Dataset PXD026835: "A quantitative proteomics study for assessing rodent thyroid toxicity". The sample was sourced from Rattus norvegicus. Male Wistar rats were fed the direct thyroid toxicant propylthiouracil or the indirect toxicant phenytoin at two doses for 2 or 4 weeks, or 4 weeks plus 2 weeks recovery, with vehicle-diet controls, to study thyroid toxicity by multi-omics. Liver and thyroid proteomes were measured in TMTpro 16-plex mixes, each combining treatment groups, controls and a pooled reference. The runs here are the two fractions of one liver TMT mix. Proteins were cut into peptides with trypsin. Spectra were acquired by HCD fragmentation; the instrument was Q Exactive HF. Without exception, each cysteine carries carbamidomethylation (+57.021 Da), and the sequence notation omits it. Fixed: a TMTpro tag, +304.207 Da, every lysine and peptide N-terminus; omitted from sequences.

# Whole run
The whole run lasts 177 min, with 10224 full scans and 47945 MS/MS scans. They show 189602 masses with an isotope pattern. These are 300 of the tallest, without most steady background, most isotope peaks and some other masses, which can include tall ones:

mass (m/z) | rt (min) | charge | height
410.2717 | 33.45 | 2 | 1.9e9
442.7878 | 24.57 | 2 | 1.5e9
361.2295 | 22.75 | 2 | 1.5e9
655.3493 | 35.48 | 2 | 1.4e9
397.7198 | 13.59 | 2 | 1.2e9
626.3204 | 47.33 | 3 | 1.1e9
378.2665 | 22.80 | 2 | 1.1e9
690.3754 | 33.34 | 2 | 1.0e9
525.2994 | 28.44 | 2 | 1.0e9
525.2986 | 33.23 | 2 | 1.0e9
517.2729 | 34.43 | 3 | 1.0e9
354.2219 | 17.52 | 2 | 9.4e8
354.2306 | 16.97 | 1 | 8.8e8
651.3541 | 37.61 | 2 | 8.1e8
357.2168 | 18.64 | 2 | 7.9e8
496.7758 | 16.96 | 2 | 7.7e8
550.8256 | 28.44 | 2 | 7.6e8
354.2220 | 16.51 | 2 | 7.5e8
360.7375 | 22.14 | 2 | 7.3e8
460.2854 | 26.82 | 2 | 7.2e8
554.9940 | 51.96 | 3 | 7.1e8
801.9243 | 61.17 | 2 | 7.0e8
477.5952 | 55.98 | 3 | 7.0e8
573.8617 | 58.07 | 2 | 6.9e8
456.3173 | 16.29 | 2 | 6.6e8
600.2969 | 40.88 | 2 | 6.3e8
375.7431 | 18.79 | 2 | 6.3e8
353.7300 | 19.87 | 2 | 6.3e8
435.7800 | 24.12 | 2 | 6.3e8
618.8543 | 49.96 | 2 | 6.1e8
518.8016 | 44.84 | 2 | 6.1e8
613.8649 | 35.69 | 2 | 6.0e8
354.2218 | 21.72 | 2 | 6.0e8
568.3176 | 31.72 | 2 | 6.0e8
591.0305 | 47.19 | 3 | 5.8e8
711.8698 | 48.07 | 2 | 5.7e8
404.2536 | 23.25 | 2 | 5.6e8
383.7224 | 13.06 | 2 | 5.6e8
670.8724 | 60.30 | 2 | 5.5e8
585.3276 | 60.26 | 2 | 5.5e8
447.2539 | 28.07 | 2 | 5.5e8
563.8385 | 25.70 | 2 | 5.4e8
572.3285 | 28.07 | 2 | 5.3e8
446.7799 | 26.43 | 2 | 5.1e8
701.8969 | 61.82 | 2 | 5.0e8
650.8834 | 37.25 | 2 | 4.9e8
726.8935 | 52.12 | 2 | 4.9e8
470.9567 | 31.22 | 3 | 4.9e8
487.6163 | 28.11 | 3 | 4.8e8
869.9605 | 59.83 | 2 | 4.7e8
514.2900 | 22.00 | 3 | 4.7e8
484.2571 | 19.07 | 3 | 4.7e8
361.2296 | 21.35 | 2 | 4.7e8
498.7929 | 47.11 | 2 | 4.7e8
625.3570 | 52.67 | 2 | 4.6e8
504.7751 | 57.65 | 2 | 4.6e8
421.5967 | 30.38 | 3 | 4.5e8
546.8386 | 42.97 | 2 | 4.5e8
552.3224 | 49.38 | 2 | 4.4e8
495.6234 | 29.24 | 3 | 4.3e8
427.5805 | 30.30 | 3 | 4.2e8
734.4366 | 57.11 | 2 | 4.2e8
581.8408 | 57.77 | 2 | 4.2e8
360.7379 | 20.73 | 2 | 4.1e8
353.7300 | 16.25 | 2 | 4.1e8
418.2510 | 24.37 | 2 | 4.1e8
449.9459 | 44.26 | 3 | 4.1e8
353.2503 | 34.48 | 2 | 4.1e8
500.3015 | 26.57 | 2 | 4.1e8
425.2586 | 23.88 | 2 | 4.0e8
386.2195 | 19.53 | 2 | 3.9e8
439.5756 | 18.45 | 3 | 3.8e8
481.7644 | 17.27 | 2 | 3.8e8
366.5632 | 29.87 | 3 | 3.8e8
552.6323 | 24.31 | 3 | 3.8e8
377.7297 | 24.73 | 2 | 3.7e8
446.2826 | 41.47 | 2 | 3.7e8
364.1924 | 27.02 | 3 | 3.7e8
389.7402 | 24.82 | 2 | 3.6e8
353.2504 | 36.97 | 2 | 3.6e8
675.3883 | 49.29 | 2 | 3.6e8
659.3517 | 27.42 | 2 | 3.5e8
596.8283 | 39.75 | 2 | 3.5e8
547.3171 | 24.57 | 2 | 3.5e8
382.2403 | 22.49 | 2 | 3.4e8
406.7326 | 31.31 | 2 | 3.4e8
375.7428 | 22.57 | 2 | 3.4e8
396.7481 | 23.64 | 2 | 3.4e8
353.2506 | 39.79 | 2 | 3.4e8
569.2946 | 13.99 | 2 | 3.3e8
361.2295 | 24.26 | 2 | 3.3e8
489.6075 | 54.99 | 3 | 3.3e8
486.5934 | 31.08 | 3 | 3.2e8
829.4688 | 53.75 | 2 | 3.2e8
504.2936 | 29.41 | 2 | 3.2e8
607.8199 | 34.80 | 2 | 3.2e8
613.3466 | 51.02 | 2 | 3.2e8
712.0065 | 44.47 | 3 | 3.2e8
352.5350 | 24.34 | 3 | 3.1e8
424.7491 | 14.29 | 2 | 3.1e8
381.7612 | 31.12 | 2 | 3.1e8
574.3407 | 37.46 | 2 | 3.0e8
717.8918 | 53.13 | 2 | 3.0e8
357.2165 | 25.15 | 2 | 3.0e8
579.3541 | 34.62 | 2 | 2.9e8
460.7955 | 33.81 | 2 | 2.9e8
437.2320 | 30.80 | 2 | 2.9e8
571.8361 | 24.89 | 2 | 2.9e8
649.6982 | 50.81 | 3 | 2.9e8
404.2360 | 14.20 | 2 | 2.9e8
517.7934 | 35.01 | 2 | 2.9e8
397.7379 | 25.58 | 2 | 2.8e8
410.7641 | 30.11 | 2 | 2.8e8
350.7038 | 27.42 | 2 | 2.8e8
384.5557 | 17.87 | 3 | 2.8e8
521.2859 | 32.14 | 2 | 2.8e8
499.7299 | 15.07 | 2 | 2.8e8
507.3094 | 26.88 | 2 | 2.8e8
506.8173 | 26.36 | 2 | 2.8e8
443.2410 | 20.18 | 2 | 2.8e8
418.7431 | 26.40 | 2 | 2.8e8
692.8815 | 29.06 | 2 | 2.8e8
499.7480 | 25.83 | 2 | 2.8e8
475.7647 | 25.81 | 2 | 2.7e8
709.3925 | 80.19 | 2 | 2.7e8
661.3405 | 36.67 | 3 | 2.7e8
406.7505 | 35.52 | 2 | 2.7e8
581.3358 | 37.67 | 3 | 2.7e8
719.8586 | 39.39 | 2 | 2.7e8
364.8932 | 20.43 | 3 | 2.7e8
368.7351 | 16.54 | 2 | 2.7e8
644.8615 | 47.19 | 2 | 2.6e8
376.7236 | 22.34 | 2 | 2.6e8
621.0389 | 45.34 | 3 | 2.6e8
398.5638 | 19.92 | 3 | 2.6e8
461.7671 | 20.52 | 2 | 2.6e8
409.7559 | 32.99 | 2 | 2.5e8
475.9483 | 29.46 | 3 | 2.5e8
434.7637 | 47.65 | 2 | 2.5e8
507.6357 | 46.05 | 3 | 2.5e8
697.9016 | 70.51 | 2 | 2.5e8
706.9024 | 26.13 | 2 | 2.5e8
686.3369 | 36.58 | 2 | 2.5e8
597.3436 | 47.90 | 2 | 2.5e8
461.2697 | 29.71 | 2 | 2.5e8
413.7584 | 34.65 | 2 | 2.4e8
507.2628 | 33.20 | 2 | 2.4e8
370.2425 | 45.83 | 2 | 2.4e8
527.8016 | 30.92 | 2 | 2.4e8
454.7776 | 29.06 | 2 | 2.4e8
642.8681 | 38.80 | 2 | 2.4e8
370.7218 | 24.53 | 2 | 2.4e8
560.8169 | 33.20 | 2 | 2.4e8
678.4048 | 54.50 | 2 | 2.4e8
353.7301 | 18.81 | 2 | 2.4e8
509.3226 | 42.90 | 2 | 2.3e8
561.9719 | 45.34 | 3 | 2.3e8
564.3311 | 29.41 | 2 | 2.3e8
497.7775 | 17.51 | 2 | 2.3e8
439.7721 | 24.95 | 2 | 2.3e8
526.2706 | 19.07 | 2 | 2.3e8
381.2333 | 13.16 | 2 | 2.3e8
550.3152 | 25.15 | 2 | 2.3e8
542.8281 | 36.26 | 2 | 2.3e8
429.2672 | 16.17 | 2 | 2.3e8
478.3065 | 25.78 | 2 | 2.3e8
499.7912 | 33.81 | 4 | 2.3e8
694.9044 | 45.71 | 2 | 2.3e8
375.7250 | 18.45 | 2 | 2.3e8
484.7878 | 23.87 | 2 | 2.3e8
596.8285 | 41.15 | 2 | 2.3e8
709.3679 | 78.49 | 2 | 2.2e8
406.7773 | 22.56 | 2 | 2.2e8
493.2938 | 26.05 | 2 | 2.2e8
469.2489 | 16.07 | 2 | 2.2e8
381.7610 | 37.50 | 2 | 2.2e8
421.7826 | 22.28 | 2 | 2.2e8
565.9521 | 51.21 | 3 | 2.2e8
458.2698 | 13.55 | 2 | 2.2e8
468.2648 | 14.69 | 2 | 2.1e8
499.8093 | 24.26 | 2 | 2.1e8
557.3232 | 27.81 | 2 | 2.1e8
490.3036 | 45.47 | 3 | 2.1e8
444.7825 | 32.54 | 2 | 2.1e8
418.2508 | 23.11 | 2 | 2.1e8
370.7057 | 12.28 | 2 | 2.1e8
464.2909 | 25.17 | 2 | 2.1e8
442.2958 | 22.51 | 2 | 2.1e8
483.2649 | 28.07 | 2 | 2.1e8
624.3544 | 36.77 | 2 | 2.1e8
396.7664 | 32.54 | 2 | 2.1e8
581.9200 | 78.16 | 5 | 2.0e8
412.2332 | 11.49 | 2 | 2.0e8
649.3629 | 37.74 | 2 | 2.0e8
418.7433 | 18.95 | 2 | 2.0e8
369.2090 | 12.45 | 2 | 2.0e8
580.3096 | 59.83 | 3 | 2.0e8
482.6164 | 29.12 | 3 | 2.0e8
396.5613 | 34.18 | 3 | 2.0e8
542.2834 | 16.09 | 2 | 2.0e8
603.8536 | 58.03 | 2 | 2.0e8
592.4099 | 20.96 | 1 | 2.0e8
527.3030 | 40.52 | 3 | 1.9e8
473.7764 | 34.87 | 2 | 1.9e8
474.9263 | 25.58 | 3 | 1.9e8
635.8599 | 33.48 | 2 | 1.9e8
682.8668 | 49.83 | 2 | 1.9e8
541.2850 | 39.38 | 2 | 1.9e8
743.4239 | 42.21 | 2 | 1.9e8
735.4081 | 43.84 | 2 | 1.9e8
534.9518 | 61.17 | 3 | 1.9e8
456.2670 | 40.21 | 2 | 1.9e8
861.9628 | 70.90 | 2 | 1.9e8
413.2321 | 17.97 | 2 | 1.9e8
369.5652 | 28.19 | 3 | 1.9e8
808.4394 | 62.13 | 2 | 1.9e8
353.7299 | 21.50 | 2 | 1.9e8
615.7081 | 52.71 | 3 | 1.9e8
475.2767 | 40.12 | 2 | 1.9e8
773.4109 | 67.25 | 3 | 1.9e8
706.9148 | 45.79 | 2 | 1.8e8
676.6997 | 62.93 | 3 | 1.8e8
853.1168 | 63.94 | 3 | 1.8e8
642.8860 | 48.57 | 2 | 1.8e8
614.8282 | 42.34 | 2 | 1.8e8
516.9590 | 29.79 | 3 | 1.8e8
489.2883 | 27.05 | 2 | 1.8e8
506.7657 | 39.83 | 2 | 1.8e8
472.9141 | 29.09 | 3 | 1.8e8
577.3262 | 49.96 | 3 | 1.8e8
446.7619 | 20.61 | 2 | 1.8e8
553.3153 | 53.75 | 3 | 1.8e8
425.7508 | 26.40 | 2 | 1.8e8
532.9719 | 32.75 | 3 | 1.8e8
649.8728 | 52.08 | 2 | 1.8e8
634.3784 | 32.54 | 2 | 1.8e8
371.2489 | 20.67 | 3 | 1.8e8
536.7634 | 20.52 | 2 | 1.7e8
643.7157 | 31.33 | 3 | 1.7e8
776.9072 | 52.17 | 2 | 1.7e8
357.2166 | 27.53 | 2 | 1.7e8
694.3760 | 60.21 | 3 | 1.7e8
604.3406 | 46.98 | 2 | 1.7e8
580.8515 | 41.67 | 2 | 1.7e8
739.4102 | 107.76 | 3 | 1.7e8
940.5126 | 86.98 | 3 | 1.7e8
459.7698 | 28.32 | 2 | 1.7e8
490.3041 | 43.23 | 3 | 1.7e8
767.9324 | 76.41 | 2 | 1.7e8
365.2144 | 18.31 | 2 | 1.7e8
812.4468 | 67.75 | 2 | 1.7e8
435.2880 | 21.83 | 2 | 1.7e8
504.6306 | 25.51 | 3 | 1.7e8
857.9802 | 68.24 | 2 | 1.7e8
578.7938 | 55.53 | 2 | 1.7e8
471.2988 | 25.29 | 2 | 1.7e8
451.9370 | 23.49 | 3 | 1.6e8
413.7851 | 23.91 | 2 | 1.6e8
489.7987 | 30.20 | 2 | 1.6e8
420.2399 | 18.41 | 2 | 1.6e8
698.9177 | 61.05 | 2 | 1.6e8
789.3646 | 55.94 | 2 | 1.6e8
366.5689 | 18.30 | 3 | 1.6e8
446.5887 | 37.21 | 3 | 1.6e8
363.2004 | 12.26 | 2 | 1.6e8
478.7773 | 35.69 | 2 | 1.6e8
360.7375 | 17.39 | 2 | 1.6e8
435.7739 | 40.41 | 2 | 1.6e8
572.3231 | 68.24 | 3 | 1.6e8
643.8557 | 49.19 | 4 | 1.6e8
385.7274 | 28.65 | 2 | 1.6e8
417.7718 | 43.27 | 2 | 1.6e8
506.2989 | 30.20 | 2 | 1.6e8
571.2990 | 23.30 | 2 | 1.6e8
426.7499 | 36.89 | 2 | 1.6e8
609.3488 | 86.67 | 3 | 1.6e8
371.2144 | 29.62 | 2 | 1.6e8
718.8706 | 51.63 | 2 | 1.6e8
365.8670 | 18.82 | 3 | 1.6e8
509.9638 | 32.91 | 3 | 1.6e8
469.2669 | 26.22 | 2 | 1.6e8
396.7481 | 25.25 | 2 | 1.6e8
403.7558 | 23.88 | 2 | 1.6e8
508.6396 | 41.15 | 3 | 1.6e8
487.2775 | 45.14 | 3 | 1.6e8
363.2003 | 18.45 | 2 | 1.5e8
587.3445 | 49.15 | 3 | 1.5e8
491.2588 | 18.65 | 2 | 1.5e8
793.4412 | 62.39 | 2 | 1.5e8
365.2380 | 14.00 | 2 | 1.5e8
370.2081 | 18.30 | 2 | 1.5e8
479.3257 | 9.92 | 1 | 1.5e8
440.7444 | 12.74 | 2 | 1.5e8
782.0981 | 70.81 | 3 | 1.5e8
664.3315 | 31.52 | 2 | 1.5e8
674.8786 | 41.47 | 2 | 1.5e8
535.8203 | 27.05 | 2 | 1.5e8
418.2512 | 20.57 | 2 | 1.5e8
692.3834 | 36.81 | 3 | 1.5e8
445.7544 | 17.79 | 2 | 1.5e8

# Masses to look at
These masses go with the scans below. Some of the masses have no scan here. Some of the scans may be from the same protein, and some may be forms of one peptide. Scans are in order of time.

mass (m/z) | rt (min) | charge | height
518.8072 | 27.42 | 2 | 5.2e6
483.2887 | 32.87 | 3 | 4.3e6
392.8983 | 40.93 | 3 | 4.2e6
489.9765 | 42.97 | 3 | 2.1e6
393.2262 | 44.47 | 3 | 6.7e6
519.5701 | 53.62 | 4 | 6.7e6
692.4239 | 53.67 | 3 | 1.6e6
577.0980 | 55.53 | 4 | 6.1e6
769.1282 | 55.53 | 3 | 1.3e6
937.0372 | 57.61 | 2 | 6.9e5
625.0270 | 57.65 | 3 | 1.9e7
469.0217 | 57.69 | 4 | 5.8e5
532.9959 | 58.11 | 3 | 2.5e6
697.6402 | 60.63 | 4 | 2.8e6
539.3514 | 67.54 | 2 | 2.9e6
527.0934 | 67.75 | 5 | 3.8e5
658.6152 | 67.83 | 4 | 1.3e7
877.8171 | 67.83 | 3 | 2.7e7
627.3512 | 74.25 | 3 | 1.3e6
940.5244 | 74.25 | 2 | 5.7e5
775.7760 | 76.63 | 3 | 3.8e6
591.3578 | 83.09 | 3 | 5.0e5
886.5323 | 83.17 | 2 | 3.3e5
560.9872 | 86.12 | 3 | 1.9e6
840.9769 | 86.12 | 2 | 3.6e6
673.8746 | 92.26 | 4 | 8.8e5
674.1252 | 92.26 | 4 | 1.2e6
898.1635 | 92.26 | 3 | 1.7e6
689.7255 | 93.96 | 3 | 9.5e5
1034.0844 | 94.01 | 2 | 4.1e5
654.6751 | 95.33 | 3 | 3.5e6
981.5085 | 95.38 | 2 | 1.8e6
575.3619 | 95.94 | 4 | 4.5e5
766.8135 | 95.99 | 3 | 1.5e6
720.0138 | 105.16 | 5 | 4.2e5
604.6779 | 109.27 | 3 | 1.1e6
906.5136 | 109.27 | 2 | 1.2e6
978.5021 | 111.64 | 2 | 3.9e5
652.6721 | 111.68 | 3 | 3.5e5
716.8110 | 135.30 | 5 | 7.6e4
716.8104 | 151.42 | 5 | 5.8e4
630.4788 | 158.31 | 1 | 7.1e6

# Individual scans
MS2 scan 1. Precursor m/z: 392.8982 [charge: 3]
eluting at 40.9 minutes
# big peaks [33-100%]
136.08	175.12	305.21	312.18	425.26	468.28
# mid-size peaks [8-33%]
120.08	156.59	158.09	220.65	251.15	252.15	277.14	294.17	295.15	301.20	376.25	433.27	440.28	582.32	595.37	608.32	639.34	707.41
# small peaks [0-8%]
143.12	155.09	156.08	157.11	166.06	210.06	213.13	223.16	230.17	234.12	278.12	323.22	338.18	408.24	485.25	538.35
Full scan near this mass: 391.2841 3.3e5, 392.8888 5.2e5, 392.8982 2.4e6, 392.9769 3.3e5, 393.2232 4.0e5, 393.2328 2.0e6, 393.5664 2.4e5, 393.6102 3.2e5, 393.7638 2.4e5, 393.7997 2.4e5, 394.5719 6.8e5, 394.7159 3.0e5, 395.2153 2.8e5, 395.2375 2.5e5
Labelled peaks:
175.12 y1
312.18 y2
156.59 y2++
425.26 y3
213.13 y3++
538.35 y4
595.37 y5
468.28 b1
582.32 b2
639.34 b3
157.11 y1-H2O
158.09 y1-NH3
294.17 y2-H2O
295.15 y2-NH3
408.24 y3-NH3
440.28 a1
223.16 int. IH-CO
251.15 int. IH
136.08 imm Y
305.21 cleaved tag
Candidate: YNGLIHR (prob. 0.99)
From: Large ribosomal subunit protein eL28 (Rpl28l4, A0ABK0LYR3)

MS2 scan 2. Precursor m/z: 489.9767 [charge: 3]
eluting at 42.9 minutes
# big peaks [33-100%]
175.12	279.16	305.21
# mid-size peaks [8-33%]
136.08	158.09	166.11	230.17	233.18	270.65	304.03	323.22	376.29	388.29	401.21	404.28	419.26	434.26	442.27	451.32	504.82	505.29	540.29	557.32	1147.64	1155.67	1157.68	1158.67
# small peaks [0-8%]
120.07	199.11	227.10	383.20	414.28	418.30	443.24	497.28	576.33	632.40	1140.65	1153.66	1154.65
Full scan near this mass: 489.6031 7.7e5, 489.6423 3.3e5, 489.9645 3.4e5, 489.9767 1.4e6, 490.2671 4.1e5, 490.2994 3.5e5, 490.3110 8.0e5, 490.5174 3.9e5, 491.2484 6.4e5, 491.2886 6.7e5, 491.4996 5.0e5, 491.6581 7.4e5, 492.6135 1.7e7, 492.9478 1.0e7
Labelled peaks:
175.12 y1
404.28 b1
576.33 b3
504.82 b4++
158.09 y1-NH3
442.27 y4-H2O
376.29 a1
305.21 cleaved tag
Candidate: VGDKIATR (prob. 0.98)
From: Transketolase (Tkt, P50137)

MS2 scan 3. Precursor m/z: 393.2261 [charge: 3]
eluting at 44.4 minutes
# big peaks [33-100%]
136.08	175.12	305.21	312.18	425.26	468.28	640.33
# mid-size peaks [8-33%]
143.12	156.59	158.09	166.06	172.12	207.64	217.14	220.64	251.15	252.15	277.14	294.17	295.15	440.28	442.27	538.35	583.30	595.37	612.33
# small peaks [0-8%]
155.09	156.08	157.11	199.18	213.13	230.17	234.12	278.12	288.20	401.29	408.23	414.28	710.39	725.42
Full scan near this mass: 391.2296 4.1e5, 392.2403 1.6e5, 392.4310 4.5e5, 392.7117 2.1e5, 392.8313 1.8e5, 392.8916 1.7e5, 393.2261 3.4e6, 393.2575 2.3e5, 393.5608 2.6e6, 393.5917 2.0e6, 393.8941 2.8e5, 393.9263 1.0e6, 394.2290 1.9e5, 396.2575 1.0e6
Against scan 1, the neutral mass is about 0.98 Da heavier. Recurring here: that scan's b1, y1, y2, y2++, y3, y3++, y4 and y5. Moved by the same mass: scan 1's b2 to 583.30, b3 to 640.33.
Labelled peaks:
175.12 y1
312.18 y2
156.59 y2++
425.26 y3
213.13 y3++
538.35 y4
595.37 y5
710.39 y6
468.28 b1
583.30 b2
640.33 b3
157.11 y1-H2O
158.09 y1-NH3
294.17 y2-H2O
295.15 y2-NH3
408.23 y3-NH3
440.28 a1
612.33 a3
251.15 int. IH
136.08 imm Y
305.21 cleaved tag
Candidate: YN(+0.98)GLIHR (prob. 0.99)
From: Large ribosomal subunit protein eL28 (Rpl28l4, A0ABK0LYR3)

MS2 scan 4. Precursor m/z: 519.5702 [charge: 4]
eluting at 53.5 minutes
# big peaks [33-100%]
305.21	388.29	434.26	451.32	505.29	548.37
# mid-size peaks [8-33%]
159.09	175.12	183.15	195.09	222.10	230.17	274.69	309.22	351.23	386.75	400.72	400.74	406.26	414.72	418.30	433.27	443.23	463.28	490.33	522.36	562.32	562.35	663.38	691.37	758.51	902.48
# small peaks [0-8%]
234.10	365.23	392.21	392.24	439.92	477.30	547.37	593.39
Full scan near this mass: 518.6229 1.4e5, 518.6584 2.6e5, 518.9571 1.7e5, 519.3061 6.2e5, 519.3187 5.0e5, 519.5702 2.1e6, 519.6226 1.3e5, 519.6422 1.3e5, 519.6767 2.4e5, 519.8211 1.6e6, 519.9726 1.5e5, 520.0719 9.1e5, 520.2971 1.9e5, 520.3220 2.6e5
Labelled peaks:
451.32 y1
548.37 y2
274.69 y2++
758.51 y4
434.26 b1
505.29 b2
691.37 b3
414.72 b4++
443.23 b5++
439.92 b6+++
406.26 a1
477.30 a2
663.38 a3
195.09 int. HG
490.33 int. GK
159.09 imm W
305.21 cleaved tag
Candidate: EAWHGKPLPK (prob. 0.99)
From: Transketolase (Tkt, P50137)

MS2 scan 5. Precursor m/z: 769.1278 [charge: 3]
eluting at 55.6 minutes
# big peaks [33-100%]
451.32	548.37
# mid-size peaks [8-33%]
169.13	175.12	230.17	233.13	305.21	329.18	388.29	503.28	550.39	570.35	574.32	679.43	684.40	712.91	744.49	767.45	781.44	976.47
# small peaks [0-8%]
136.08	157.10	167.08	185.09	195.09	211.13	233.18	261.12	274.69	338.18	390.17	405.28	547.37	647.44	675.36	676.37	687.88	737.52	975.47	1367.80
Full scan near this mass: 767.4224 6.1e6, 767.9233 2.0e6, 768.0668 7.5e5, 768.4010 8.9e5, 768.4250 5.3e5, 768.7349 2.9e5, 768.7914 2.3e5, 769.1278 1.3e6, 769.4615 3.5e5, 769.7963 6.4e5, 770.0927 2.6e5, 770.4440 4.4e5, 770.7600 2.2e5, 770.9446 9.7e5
Labelled peaks:
451.32 y1
548.37 y2
274.69 y2++
647.44 y3
744.49 y4
737.52 b1
570.35 b5++
1367.80 b7
684.40 b7++
712.91 b8++
781.44 b9++
676.37 y10-NH3++
195.09 int. GH
305.21 cleaved tag
Candidate: KISSDLDGHPVPK (prob. 0.99)
From: Transketolase (Tkt, P50137)

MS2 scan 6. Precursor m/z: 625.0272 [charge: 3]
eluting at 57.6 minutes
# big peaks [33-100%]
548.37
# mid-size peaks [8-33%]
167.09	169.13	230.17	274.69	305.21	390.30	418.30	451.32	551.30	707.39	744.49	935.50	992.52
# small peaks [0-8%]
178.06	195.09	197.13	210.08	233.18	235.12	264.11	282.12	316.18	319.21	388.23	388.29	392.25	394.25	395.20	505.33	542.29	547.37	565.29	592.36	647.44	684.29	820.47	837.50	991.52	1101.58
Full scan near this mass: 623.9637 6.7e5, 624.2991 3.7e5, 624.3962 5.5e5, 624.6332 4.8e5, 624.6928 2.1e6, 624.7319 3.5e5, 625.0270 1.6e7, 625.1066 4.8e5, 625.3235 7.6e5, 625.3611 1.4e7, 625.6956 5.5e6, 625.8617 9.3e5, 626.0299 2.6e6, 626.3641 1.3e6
Compared with scan 5, the neutral mass is about 432.30 Da lighter. Shared peaks include scan 5's y1, y2, y2++, y3 and y4. Shifted by that mass, divided by the ion's charge: scan 5's b7 to 935.50 (b6 here), b9++ to 565.29 (b8++ here).
Labelled peaks:
451.32 y1
548.37 y2
274.69 y2++
647.44 y3
744.49 y4
418.30 b1
505.33 b2
592.36 b3
707.39 b4
820.47 b5
935.50 b6
992.52 b7
565.29 b8++
390.30 a1
167.09 int. GH-CO
169.13 int. PV-CO
195.09 int. GH
197.13 int. PV
235.12 int. HP
305.21 cleaved tag
Candidate: ISSDLDGHPVPK (prob. 0.99)
From: Transketolase (Tkt, P50137)

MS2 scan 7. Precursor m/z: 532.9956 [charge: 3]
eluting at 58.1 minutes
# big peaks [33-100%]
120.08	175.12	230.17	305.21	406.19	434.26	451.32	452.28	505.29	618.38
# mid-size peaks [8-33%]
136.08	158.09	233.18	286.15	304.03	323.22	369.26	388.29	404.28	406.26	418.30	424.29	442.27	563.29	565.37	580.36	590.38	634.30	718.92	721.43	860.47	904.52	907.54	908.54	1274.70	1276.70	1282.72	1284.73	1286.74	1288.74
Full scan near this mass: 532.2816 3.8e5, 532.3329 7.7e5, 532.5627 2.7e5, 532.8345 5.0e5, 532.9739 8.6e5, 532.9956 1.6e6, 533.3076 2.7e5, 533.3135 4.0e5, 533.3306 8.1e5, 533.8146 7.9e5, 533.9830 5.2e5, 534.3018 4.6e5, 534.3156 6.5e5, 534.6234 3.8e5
Labelled peaks:
175.12 y1
406.19 y3
634.30 y5
860.47 y7
369.26 b1++
158.09 y1-NH3
305.21 cleaved tag
Candidate: KLILDCAR (prob. 0.98)
From: Transketolase (Tkt, P50137)

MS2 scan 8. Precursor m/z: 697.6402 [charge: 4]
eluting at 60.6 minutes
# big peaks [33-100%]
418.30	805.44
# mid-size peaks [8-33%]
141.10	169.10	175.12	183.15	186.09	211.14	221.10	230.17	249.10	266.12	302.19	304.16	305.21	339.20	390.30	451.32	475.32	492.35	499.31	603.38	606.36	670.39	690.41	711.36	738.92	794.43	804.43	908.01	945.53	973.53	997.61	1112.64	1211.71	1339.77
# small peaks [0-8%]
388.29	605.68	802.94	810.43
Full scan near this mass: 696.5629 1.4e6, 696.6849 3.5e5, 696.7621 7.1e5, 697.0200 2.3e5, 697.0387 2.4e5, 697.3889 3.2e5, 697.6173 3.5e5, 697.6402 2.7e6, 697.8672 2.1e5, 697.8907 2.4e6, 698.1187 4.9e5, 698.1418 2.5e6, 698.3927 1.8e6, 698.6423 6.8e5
Labelled peaks:
175.12 y1
997.61 y5
499.31 y5++
1112.64 y6
1211.71 y7
606.36 y7++
1339.77 y8
670.39 y8++
738.92 y9++
802.94 y10++
908.01 y12++
605.68 y12+++
418.30 b1
475.32 b2
603.38 b3
690.41 b4
805.44 b5
973.53 b7
794.43 y10-NH3++
390.30 a1
945.53 a7
141.10 int. PA-CO
169.10 int. PA
183.15 int. PL-CO
186.09 int. GQ
211.14 int. PL
266.12 int. QH
339.20 int. PLQ
305.21 cleaved tag
Candidate: LGQSDPAPLQHQVDVYQKR (prob. 0.99)
From: Transketolase (Tkt, P50137)

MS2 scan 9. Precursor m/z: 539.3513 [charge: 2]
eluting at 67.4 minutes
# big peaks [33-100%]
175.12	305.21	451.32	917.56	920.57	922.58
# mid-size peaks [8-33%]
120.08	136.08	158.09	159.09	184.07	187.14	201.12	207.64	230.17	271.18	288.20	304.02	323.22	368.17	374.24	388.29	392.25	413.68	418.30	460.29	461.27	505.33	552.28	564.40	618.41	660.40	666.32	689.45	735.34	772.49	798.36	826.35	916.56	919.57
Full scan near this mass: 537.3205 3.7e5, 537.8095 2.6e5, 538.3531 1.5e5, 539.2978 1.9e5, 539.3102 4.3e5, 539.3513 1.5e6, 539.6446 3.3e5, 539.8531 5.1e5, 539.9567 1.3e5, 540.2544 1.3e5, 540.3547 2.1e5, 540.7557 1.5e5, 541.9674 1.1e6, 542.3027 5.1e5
Labelled peaks:
175.12 y1
288.20 y2
460.29 y4
660.40 y6
418.30 b1
505.33 b2
618.41 b3
689.45 b4
158.09 y1-NH3
271.18 y2-NH3
772.49 b5-H2O
305.21 cleaved tag
Candidate: LSIATLR (prob. 0.99)
From: Cytochrome P450 2A1 (Cyp2a1, P11711)

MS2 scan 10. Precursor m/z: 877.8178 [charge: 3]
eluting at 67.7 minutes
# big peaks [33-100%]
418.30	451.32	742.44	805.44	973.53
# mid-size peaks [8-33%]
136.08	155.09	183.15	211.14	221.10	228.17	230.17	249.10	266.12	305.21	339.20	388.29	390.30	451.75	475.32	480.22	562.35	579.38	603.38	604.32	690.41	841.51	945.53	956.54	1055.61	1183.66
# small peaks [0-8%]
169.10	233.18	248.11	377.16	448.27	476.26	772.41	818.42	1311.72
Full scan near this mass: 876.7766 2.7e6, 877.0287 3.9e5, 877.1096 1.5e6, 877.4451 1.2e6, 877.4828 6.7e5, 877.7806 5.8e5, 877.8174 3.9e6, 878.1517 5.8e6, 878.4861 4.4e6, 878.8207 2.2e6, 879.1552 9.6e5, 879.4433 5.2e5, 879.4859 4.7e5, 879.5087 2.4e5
Relative to scan 8, this peptide measures about 156.10 Da lighter. The peaks in common include scan 8's b1, b2, b3, b4, b5 and b7. Moved by the same mass: that scan's y5 to 841.51 (y4 here), y6 to 956.54 (y5 here), y7 to 1055.61 (y6 here).
Labelled peaks:
451.32 y1
579.38 y2
742.44 y3
841.51 y4
956.54 y5
1055.61 y6
418.30 b1
475.32 b2
603.38 b3
690.41 b4
805.44 b5
973.53 b7
1183.66 b9
1311.72 b10
562.35 y2-NH3
390.30 a1
945.53 a7
169.10 int. PA
183.15 int. PL-CO
211.14 int. PL
266.12 int. QH
339.20 int. PLQ
476.26 int. PLQH
480.22 int. HQVD
604.32 int. PLQHQ
136.08 imm Y
305.21 cleaved tag
Candidate: LGQSDPAPLQHQVDVYQK (prob. 0.99)
From: Transketolase (Tkt, P50137)

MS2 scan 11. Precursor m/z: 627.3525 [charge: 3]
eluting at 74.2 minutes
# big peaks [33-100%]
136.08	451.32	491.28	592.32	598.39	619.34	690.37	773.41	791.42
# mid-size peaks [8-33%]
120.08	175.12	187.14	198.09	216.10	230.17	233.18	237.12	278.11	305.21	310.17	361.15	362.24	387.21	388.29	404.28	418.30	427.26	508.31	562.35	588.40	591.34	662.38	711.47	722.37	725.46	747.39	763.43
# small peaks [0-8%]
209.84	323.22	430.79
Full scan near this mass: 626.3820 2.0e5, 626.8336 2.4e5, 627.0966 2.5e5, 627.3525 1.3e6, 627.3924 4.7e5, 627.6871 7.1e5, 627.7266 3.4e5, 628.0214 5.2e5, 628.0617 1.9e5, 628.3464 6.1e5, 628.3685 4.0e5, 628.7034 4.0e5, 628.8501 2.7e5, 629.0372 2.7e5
Labelled peaks:
451.32 y1
598.39 y2
711.47 y3
362.24 b1
491.28 b2
619.34 b3
690.37 b4
791.42 b5
773.41 b5-H2O
591.34 a3
662.38 a4
763.43 a5
198.09 int. NT-H2O
216.10 int. NT
278.11 int. YN
120.08 imm F
136.08 imm Y
305.21 cleaved tag
Candidate: GEQATYNTLFK (prob. 0.99)
From: Cytochrome P450 2A1 (Cyp2a1, P11711)

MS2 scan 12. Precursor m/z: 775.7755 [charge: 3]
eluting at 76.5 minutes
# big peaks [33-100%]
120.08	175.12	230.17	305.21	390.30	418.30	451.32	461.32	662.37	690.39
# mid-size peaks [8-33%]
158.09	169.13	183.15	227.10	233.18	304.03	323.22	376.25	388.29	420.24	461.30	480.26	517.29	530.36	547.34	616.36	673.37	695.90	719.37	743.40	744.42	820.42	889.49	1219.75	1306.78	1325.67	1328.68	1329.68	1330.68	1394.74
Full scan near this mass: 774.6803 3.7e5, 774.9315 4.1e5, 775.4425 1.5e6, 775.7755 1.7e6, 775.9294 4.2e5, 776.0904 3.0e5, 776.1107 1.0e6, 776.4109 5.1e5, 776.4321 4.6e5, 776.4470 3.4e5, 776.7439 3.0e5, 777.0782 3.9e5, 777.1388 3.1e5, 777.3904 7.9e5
Labelled peaks:
175.12 y1
480.26 y4
690.39 y6
1219.75 y8
1306.78 y9
418.30 b1
547.34 b2
662.37 b3
889.49 b5
158.09 y1-NH3
673.37 y6-NH3
390.30 a1
530.36 int. PK
120.08 imm F
305.21 cleaved tag
Candidate: LEDINESPKPLGFTR via the M+1 peak (prob. 0.99)
From: Cytochrome P450 2A1 (Cyp2a1, P11711)

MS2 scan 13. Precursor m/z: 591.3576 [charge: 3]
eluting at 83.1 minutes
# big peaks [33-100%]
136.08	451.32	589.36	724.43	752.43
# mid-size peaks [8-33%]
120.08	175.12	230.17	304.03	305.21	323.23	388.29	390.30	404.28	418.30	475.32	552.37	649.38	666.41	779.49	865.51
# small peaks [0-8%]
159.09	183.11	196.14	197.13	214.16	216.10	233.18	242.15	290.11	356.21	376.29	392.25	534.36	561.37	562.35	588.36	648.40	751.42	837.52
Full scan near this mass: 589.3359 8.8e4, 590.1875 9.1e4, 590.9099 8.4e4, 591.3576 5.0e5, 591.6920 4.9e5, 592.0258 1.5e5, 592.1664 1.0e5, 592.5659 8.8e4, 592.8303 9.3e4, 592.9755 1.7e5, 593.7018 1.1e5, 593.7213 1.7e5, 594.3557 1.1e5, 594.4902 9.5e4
Labelled peaks:
451.32 y1
552.37 y2
666.41 y3
779.49 y4
418.30 b1
475.32 b2
589.36 b3
752.43 b4
865.51 b5
534.36 y2-H2O
648.40 y3-H2O
390.30 a1
561.37 a3
724.43 a4
837.52 a5
214.16 int. LQ-CO
216.10 int. NT
242.15 int. LQ
136.08 imm Y
305.21 cleaved tag
Candidate: IGNYLQLNTK (prob. 0.99)
From: Cytochrome P450 2A1 (Cyp2a1, P11711)

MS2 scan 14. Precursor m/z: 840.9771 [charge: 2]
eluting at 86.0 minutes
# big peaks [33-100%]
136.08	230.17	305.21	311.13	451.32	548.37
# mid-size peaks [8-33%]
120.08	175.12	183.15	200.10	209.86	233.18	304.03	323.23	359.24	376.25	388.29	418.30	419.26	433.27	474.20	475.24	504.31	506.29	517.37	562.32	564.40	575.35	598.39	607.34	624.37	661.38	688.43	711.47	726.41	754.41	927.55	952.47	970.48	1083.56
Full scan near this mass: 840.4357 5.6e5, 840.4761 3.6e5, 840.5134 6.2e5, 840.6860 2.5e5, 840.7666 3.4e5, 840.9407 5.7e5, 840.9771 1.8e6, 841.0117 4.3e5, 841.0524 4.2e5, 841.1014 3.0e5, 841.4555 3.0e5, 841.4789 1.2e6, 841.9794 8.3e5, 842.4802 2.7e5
Labelled peaks:
451.32 y1
598.39 y2
711.47 y3
927.55 y5
419.26 b1
506.29 b2
607.34 b3
754.41 b4
970.48 b6
1083.56 b7
952.47 b6-H2O
726.41 a4
120.08 imm F
305.21 cleaved tag
Candidate: NSTFSELFK (prob. 0.99)
From: Transketolase (Tkt, P50137)

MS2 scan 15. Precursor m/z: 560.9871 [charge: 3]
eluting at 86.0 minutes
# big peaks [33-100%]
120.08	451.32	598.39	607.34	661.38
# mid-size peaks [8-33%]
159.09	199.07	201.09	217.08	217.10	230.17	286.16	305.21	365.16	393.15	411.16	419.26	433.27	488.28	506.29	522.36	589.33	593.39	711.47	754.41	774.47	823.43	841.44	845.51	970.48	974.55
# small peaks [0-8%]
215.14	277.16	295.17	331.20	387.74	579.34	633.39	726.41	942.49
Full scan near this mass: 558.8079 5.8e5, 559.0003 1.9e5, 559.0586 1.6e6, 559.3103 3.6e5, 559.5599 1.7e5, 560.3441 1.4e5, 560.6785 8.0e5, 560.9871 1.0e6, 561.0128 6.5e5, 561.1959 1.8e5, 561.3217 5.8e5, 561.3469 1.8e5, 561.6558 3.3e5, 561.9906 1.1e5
The same neutral mass as scan 14, in a different charge state and at about the same time. Recurring here: that scan's b1, b2, b3, b4, b6, y1, y2 and y3.
Labelled peaks:
451.32 y1
598.39 y2
711.47 y3
419.26 b1
506.29 b2
607.34 b3
754.41 b4
841.44 b5
970.48 b6
488.28 b2-H2O
589.33 b3-H2O
823.43 b5-H2O
579.34 a3
726.41 a4
942.49 a6
199.07 int. SE-H2O
217.08 int. SE
120.08 imm F
305.21 cleaved tag
Candidate: NSTFSELFK (prob. 0.99)
From: Transketolase (Tkt, P50137)
Another precursor seems to contribute: QEVLAELAAK/3 at m/z 560.68, with y2 522.36, y3 593.39, b3 661.38, b4 774.47, b5 845.51, b6 974.55

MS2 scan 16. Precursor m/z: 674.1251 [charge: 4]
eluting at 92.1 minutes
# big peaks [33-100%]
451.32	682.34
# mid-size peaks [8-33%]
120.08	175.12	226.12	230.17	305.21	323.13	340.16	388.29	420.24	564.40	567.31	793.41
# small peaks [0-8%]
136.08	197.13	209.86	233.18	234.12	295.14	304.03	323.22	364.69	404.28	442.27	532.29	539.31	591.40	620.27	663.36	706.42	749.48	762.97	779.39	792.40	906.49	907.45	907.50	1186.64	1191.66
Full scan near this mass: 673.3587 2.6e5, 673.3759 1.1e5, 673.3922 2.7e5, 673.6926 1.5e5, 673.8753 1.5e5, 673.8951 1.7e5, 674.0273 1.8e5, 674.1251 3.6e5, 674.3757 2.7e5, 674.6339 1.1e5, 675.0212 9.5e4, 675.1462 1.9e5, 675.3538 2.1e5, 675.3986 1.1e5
Labelled peaks:
451.32 y1
564.40 y2
749.48 y4
591.40 y5++
706.42 y7++
762.97 y8++
420.24 b1
567.31 b2
682.34 b3
779.39 b4
907.45 b5
539.31 a2
226.12 int. PQ
340.16 int. PQN
663.36 int. DDK
120.08 imm F
305.21 cleaved tag
Candidate: DFDPQNFLDDKGQLK via the M+1 peak (prob. 0.99)
From: Cytochrome P450 2A1 (Cyp2a1, P11711)

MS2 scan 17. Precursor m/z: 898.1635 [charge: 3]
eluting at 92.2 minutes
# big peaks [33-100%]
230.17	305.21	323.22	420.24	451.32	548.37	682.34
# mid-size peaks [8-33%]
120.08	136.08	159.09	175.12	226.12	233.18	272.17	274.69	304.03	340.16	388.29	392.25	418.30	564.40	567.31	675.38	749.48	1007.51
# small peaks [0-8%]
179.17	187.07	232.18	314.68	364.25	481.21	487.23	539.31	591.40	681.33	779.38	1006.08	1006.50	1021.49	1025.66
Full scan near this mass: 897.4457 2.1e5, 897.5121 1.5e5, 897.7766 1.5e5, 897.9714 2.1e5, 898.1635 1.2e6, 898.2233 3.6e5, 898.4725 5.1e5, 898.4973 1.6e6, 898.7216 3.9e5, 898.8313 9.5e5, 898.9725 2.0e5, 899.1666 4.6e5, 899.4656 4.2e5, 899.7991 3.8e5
Labelled peaks:
451.32 y1
564.40 y2
749.48 y4
591.40 y5++
1006.08 y12++
420.24 b1
567.31 b2
682.34 b3
1021.49 b6
392.25 a1
539.31 a2
226.12 int. PQ
340.16 int. PQN
487.23 int. PQNF
120.08 imm F
305.21 cleaved tag
Candidate: DFDPQNFLDDKGQLK (prob. 0.99)
From: Cytochrome P450 2A1 (Cyp2a1, P11711)

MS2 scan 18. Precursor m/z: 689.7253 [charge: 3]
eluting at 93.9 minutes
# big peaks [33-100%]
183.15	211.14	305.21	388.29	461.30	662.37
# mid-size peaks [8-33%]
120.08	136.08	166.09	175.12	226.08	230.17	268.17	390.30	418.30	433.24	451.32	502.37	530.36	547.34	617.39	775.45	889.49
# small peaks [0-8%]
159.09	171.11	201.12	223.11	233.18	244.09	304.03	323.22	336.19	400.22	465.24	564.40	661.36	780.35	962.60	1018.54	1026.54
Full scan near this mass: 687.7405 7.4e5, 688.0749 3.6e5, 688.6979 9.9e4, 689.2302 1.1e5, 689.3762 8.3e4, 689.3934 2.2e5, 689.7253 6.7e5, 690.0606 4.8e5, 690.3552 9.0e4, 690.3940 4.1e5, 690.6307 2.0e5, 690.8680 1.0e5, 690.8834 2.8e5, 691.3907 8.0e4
Labelled peaks:
166.09 y1
223.11 y2
336.19 y3
433.24 y4
962.60 y6
418.30 b1
547.34 b2
662.37 b3
775.45 b4
889.49 b5
1018.54 b6
390.30 a1
268.17 int. PLG
617.39 int. SPK
120.08 imm F
305.21 cleaved tag
Candidate: LEDINESPKPLGF (prob. 0.99)
From: Cytochrome P450 2A1 (Cyp2a1, P11711)

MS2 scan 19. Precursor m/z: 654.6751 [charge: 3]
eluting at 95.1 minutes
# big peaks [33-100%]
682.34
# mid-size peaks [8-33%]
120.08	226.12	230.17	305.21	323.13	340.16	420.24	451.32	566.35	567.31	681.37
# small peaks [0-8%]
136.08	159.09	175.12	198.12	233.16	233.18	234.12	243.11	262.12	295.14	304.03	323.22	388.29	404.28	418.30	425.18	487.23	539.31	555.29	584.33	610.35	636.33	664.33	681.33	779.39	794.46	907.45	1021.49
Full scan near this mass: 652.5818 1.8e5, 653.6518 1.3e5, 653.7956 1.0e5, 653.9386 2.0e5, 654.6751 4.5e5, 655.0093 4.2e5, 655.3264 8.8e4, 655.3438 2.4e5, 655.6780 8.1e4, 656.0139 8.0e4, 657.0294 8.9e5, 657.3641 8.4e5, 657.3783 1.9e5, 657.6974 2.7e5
Against scan 17, the neutral mass is about 730.47 Da lighter. Recurring here: that scan's b1, b2, b3, b6 and y1.
Labelled peaks:
451.32 y1
566.35 y2
681.37 y3
794.46 y4
420.24 b1
567.31 b2
682.34 b3
779.39 b4
907.45 b5
1021.49 b6
664.33 b3-H2O
539.31 a2
198.12 int. PQ-CO
226.12 int. PQ
234.12 int. NF-CO
243.11 int. QN
262.12 int. NF
340.16 int. PQN
487.23 int. PQNF
120.08 imm F
305.21 cleaved tag
Candidate: DFDPQNFLDDK (prob. 0.99)
From: Cytochrome P450 2A1 (Cyp2a1, P11711)

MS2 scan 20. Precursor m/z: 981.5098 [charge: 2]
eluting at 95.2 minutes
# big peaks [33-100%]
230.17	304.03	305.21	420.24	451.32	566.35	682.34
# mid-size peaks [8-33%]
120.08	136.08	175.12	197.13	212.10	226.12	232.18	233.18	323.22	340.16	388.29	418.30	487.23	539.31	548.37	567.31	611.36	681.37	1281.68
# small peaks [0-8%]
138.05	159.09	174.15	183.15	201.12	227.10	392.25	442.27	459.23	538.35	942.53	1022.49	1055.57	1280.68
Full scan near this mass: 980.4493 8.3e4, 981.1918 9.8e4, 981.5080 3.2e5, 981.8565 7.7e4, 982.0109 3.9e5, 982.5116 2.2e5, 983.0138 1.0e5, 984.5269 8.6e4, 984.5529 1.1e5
The same neutral mass as scan 19, at another charge and at about the same time. Shared peaks include that scan's b1, b2, b3, y1, y2 and y3.
Labelled peaks:
451.32 y1
566.35 y2
681.37 y3
1055.57 y6
1280.68 y8
420.24 b1
567.31 b2
682.34 b3
392.25 a1
539.31 a2
226.12 int. PQ
340.16 int. PQN
487.23 int. PQNF
120.08 imm F
305.21 cleaved tag
Candidate: DFDPQNFLDDK (prob. 0.99)
From: Cytochrome P450 2A1 (Cyp2a1, P11711)

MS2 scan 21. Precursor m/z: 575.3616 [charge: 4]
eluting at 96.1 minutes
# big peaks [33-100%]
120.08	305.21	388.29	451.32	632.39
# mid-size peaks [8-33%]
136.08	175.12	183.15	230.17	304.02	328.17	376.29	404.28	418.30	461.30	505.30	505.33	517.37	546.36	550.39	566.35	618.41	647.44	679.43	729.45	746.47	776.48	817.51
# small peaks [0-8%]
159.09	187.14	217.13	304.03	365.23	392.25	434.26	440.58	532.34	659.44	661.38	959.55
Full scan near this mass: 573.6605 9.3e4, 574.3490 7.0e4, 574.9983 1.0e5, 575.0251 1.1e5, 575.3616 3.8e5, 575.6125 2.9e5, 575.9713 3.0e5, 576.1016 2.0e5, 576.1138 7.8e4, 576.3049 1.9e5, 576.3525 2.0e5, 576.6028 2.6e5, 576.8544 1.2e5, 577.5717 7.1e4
Labelled peaks:
451.32 y1
566.35 y2
679.43 y3
776.48 y4
404.28 b1
517.37 b2
632.39 b3
729.45 b4
959.55 b6-H2O
376.29 a1
647.44 int. TIK
120.08 imm F
305.21 cleaved tag
Candidate: VLDPFTIKPLDK (prob. 0.99)
From: Transketolase (Tkt, P50137)

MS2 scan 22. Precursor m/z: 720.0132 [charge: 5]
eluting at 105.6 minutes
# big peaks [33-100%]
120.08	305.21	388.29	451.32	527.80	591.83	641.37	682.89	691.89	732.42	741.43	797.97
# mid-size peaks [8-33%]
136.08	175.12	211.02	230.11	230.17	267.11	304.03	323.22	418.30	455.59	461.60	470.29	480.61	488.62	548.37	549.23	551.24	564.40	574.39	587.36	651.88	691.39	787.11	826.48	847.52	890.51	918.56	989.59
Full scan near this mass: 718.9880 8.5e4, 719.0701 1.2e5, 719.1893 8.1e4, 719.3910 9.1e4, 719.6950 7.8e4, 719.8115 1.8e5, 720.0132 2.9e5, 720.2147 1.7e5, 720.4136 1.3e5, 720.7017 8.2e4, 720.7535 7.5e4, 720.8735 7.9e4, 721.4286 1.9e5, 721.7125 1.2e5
Labelled peaks:
451.32 y1
564.40 y2
470.29 b3++
527.80 b4++
591.83 b5++
641.37 b6++
691.89 b7++
741.43 b8++
797.97 b9++
826.48 b10++
890.51 b12++
787.11 b17+++
847.52 y5-CH4SO
918.56 y6-CH4SO
989.59 y7-CH4SO
682.89 b7-H2O++
732.42 b8-H2O++
267.11 int. HE
305.21 cleaved tag
Candidate: SKDDQVTVIGAGVTLHEALAAAEM(+15.99)LK (prob. 0.90)
From: Transketolase (Tkt, P50137)

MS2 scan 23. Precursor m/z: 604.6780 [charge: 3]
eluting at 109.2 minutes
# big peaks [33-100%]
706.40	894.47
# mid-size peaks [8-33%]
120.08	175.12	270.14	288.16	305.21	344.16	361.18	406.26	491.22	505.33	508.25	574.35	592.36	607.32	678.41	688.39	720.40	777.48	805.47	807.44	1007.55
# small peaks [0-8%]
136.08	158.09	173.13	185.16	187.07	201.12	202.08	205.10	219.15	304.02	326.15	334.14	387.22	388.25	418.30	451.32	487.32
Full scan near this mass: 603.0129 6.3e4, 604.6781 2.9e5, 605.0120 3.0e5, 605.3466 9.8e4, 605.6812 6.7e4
Labelled peaks:
175.12 y1
361.18 y3
508.25 y4
607.32 y5
720.40 y6
807.44 y7
894.47 y8
1007.55 y9
406.26 b1
505.33 b2
592.36 b3
706.40 b4
805.47 b5
158.09 y1-NH3
344.16 y3-NH3
491.22 y4-NH3
487.32 b2-H2O
574.35 b3-H2O
688.39 b4-H2O
678.41 a4
777.48 a5
173.13 int. IS-CO
187.07 int. GE
201.12 int. IS
202.08 int. SN
205.10 int. FG
270.14 int. ISS-H2O
288.16 int. ISS
334.14 int. FGE
387.22 int. VISS
120.08 imm F
305.21 cleaved tag
Candidate: TVSNVISSIVFGER (prob. 0.99)
From: Cytochrome P450 2A1 (Cyp2a1, P11711)

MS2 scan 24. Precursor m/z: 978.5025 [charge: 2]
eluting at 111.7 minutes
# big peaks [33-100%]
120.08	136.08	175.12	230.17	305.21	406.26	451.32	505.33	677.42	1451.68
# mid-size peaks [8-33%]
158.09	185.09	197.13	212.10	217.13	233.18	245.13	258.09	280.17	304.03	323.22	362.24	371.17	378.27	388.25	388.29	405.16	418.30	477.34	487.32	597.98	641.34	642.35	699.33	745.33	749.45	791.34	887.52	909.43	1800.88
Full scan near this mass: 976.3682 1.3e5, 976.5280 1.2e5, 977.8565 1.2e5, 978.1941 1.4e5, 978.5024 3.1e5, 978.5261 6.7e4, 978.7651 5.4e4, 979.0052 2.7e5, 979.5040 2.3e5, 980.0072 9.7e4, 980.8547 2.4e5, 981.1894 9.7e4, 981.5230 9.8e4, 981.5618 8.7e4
Labelled peaks:
175.12 y1
641.34 y5
1451.68 y12
406.26 b1
505.33 b2
749.45 b4
158.09 y1-NH3
487.32 b2-H2O
378.27 a1
477.34 a2
405.16 int. PFC
120.08 imm F
305.21 cleaved tag
Candidate: TVPFCSTFAAFFTR (prob. 0.90)
From: Transketolase (Tkt, P50137)

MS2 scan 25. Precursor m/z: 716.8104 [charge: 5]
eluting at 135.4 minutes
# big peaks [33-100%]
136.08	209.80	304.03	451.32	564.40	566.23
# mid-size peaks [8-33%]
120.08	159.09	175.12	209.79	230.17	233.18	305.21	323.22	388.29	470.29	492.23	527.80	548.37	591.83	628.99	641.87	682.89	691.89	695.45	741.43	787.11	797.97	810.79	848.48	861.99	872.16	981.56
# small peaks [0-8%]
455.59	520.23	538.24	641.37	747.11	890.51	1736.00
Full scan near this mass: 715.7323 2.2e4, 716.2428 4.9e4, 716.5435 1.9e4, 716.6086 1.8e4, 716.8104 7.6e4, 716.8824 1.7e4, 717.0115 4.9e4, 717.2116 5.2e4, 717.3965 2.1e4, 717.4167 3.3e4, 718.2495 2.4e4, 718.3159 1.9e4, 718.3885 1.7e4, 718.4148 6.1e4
Against scan 22, the neutral mass is about 16.01 Da lighter. Shared peaks include scan 22's b6++, b7++, b8++, b9++, b12++, b17+++, y1 and y2.
Labelled peaks:
451.32 y1
564.40 y2
695.45 y3
470.29 b3++
527.80 b4++
591.83 b5++
641.37 b6++
691.89 b7++
741.43 b8++
797.97 b9++
861.99 b11++
890.51 b12++
787.11 b17+++
810.79 b18+++
848.48 b19+++
872.16 b20+++
682.89 b7-H2O++
981.56 b14-H2O++
305.21 cleaved tag
641.87 b6++ isotope
Candidate: SKDDQVTVIGAGVTLHEALAAAEMLK (prob. 0.99)
From: Transketolase (Tkt, P50137)

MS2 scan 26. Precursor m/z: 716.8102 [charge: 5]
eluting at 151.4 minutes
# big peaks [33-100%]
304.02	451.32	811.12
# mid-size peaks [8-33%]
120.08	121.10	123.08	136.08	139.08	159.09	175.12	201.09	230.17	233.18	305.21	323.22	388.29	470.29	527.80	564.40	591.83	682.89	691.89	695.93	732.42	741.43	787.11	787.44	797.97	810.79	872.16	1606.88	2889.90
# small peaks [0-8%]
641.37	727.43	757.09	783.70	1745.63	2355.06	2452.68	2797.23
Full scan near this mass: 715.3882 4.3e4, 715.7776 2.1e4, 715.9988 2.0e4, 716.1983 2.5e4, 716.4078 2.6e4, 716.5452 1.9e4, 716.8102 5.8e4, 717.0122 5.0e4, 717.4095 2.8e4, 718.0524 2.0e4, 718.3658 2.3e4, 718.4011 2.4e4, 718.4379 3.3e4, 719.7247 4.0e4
The same precursor as scan 25, but 16 min later. Shared peaks include scan 25's b7++, b8++, b9++, b17+++, b18+++, b20+++, y1 and y2.
Labelled peaks:
451.32 y1
564.40 y2
470.29 b3++
527.80 b4++
591.83 b5++
641.37 b6++
691.89 b7++
741.43 b8++
797.97 b9++
787.11 b17+++
810.79 b18+++
872.16 b20+++
682.89 b7-H2O++
732.42 b8-H2O++
201.09 int. EA
305.21 cleaved tag
787.44 b17+++ isotope
811.12 b18+++ isotope
Candidate: SKDDQVTVIGAGVTLHEALAAAEMLK (prob. 0.90)
From: Transketolase (Tkt, P50137)

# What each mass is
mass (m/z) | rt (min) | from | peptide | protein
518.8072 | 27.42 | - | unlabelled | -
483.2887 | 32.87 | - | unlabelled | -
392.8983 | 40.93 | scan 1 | YNGLIHR | Rpl28l4
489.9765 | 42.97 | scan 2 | VGDKIATR | Tkt
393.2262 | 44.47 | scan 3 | YN(+0.98)GLIHR | Rpl28l4
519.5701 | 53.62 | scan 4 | EAWHGKPLPK | Tkt
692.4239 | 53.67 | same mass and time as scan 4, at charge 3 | EAWHGKPLPK | Tkt
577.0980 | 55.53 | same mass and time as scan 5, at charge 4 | KISSDLDGHPVPK | Tkt
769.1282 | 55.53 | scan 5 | KISSDLDGHPVPK | Tkt
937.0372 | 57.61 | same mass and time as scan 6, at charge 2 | ISSDLDGHPVPK | Tkt
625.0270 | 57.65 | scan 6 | ISSDLDGHPVPK | Tkt
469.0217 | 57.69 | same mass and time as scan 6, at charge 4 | ISSDLDGHPVPK | Tkt
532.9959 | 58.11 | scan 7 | KLILDCAR | Tkt
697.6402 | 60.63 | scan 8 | LGQSDPAPLQHQVDVYQKR | Tkt
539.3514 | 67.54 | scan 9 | LSIATLR | Cyp2a1
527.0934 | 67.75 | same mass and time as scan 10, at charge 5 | LGQSDPAPLQHQVDVYQK | Tkt
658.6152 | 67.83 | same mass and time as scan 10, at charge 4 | LGQSDPAPLQHQVDVYQK | Tkt
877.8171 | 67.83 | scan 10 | LGQSDPAPLQHQVDVYQK | Tkt
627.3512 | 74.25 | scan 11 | GEQATYNTLFK | Cyp2a1
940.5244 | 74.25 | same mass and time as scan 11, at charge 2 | GEQATYNTLFK | Cyp2a1
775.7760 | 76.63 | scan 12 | LEDINESPKPLGFTR via the M+1 peak | Cyp2a1
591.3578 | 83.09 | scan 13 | IGNYLQLNTK | Cyp2a1
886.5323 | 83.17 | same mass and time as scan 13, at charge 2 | IGNYLQLNTK | Cyp2a1
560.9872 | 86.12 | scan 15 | NSTFSELFK | Tkt
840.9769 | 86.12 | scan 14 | NSTFSELFK | Tkt
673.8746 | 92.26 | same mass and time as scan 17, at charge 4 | DFDPQNFLDDKGQLK | Cyp2a1
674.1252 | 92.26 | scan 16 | DFDPQNFLDDKGQLK via the M+1 peak | Cyp2a1
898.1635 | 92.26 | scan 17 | DFDPQNFLDDKGQLK | Cyp2a1
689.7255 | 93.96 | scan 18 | LEDINESPKPLGF | Cyp2a1
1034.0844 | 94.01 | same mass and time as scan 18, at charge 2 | LEDINESPKPLGF | Cyp2a1
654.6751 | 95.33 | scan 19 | DFDPQNFLDDK | Cyp2a1
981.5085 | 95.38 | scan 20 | DFDPQNFLDDK | Cyp2a1
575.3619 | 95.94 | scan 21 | VLDPFTIKPLDK | Tkt
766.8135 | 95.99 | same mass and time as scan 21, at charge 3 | VLDPFTIKPLDK | Tkt
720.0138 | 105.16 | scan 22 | SKDDQVTVIGAGVTLHEALAAAEM(+15.99)LK | Tkt
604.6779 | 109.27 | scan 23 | TVSNVISSIVFGER | Cyp2a1
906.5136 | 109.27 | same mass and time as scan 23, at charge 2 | TVSNVISSIVFGER | Cyp2a1
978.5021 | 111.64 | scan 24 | TVPFCSTFAAFFTR | Tkt
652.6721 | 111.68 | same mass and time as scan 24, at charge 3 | TVPFCSTFAAFFTR | Tkt
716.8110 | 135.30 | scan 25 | SKDDQVTVIGAGVTLHEALAAAEMLK | Tkt
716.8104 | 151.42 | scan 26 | SKDDQVTVIGAGVTLHEALAAAEMLK | Tkt
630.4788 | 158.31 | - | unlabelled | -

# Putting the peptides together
- Scans 2, 4, 5, 6, 7, 8, 10, 14, 15, 21, 22, 24, 25 and 26: 11 peptides of Transketolase (Tkt, P50137). These scans cover residues 102-114, 187-205, 255-264, 311-318, 344-352, 382-395, 498-523 and 531-550 of its 623 residues.
- Scans 9, 11, 12, 13, 16, 17, 18, 19, 20 and 23: 8 peptides of Cytochrome P450 2A1 (Cyp2a1, P11711). These scans cover residues 42-51, 101-111, 129-135, 176-189, 408-422 and 466-480 of its 492 residues.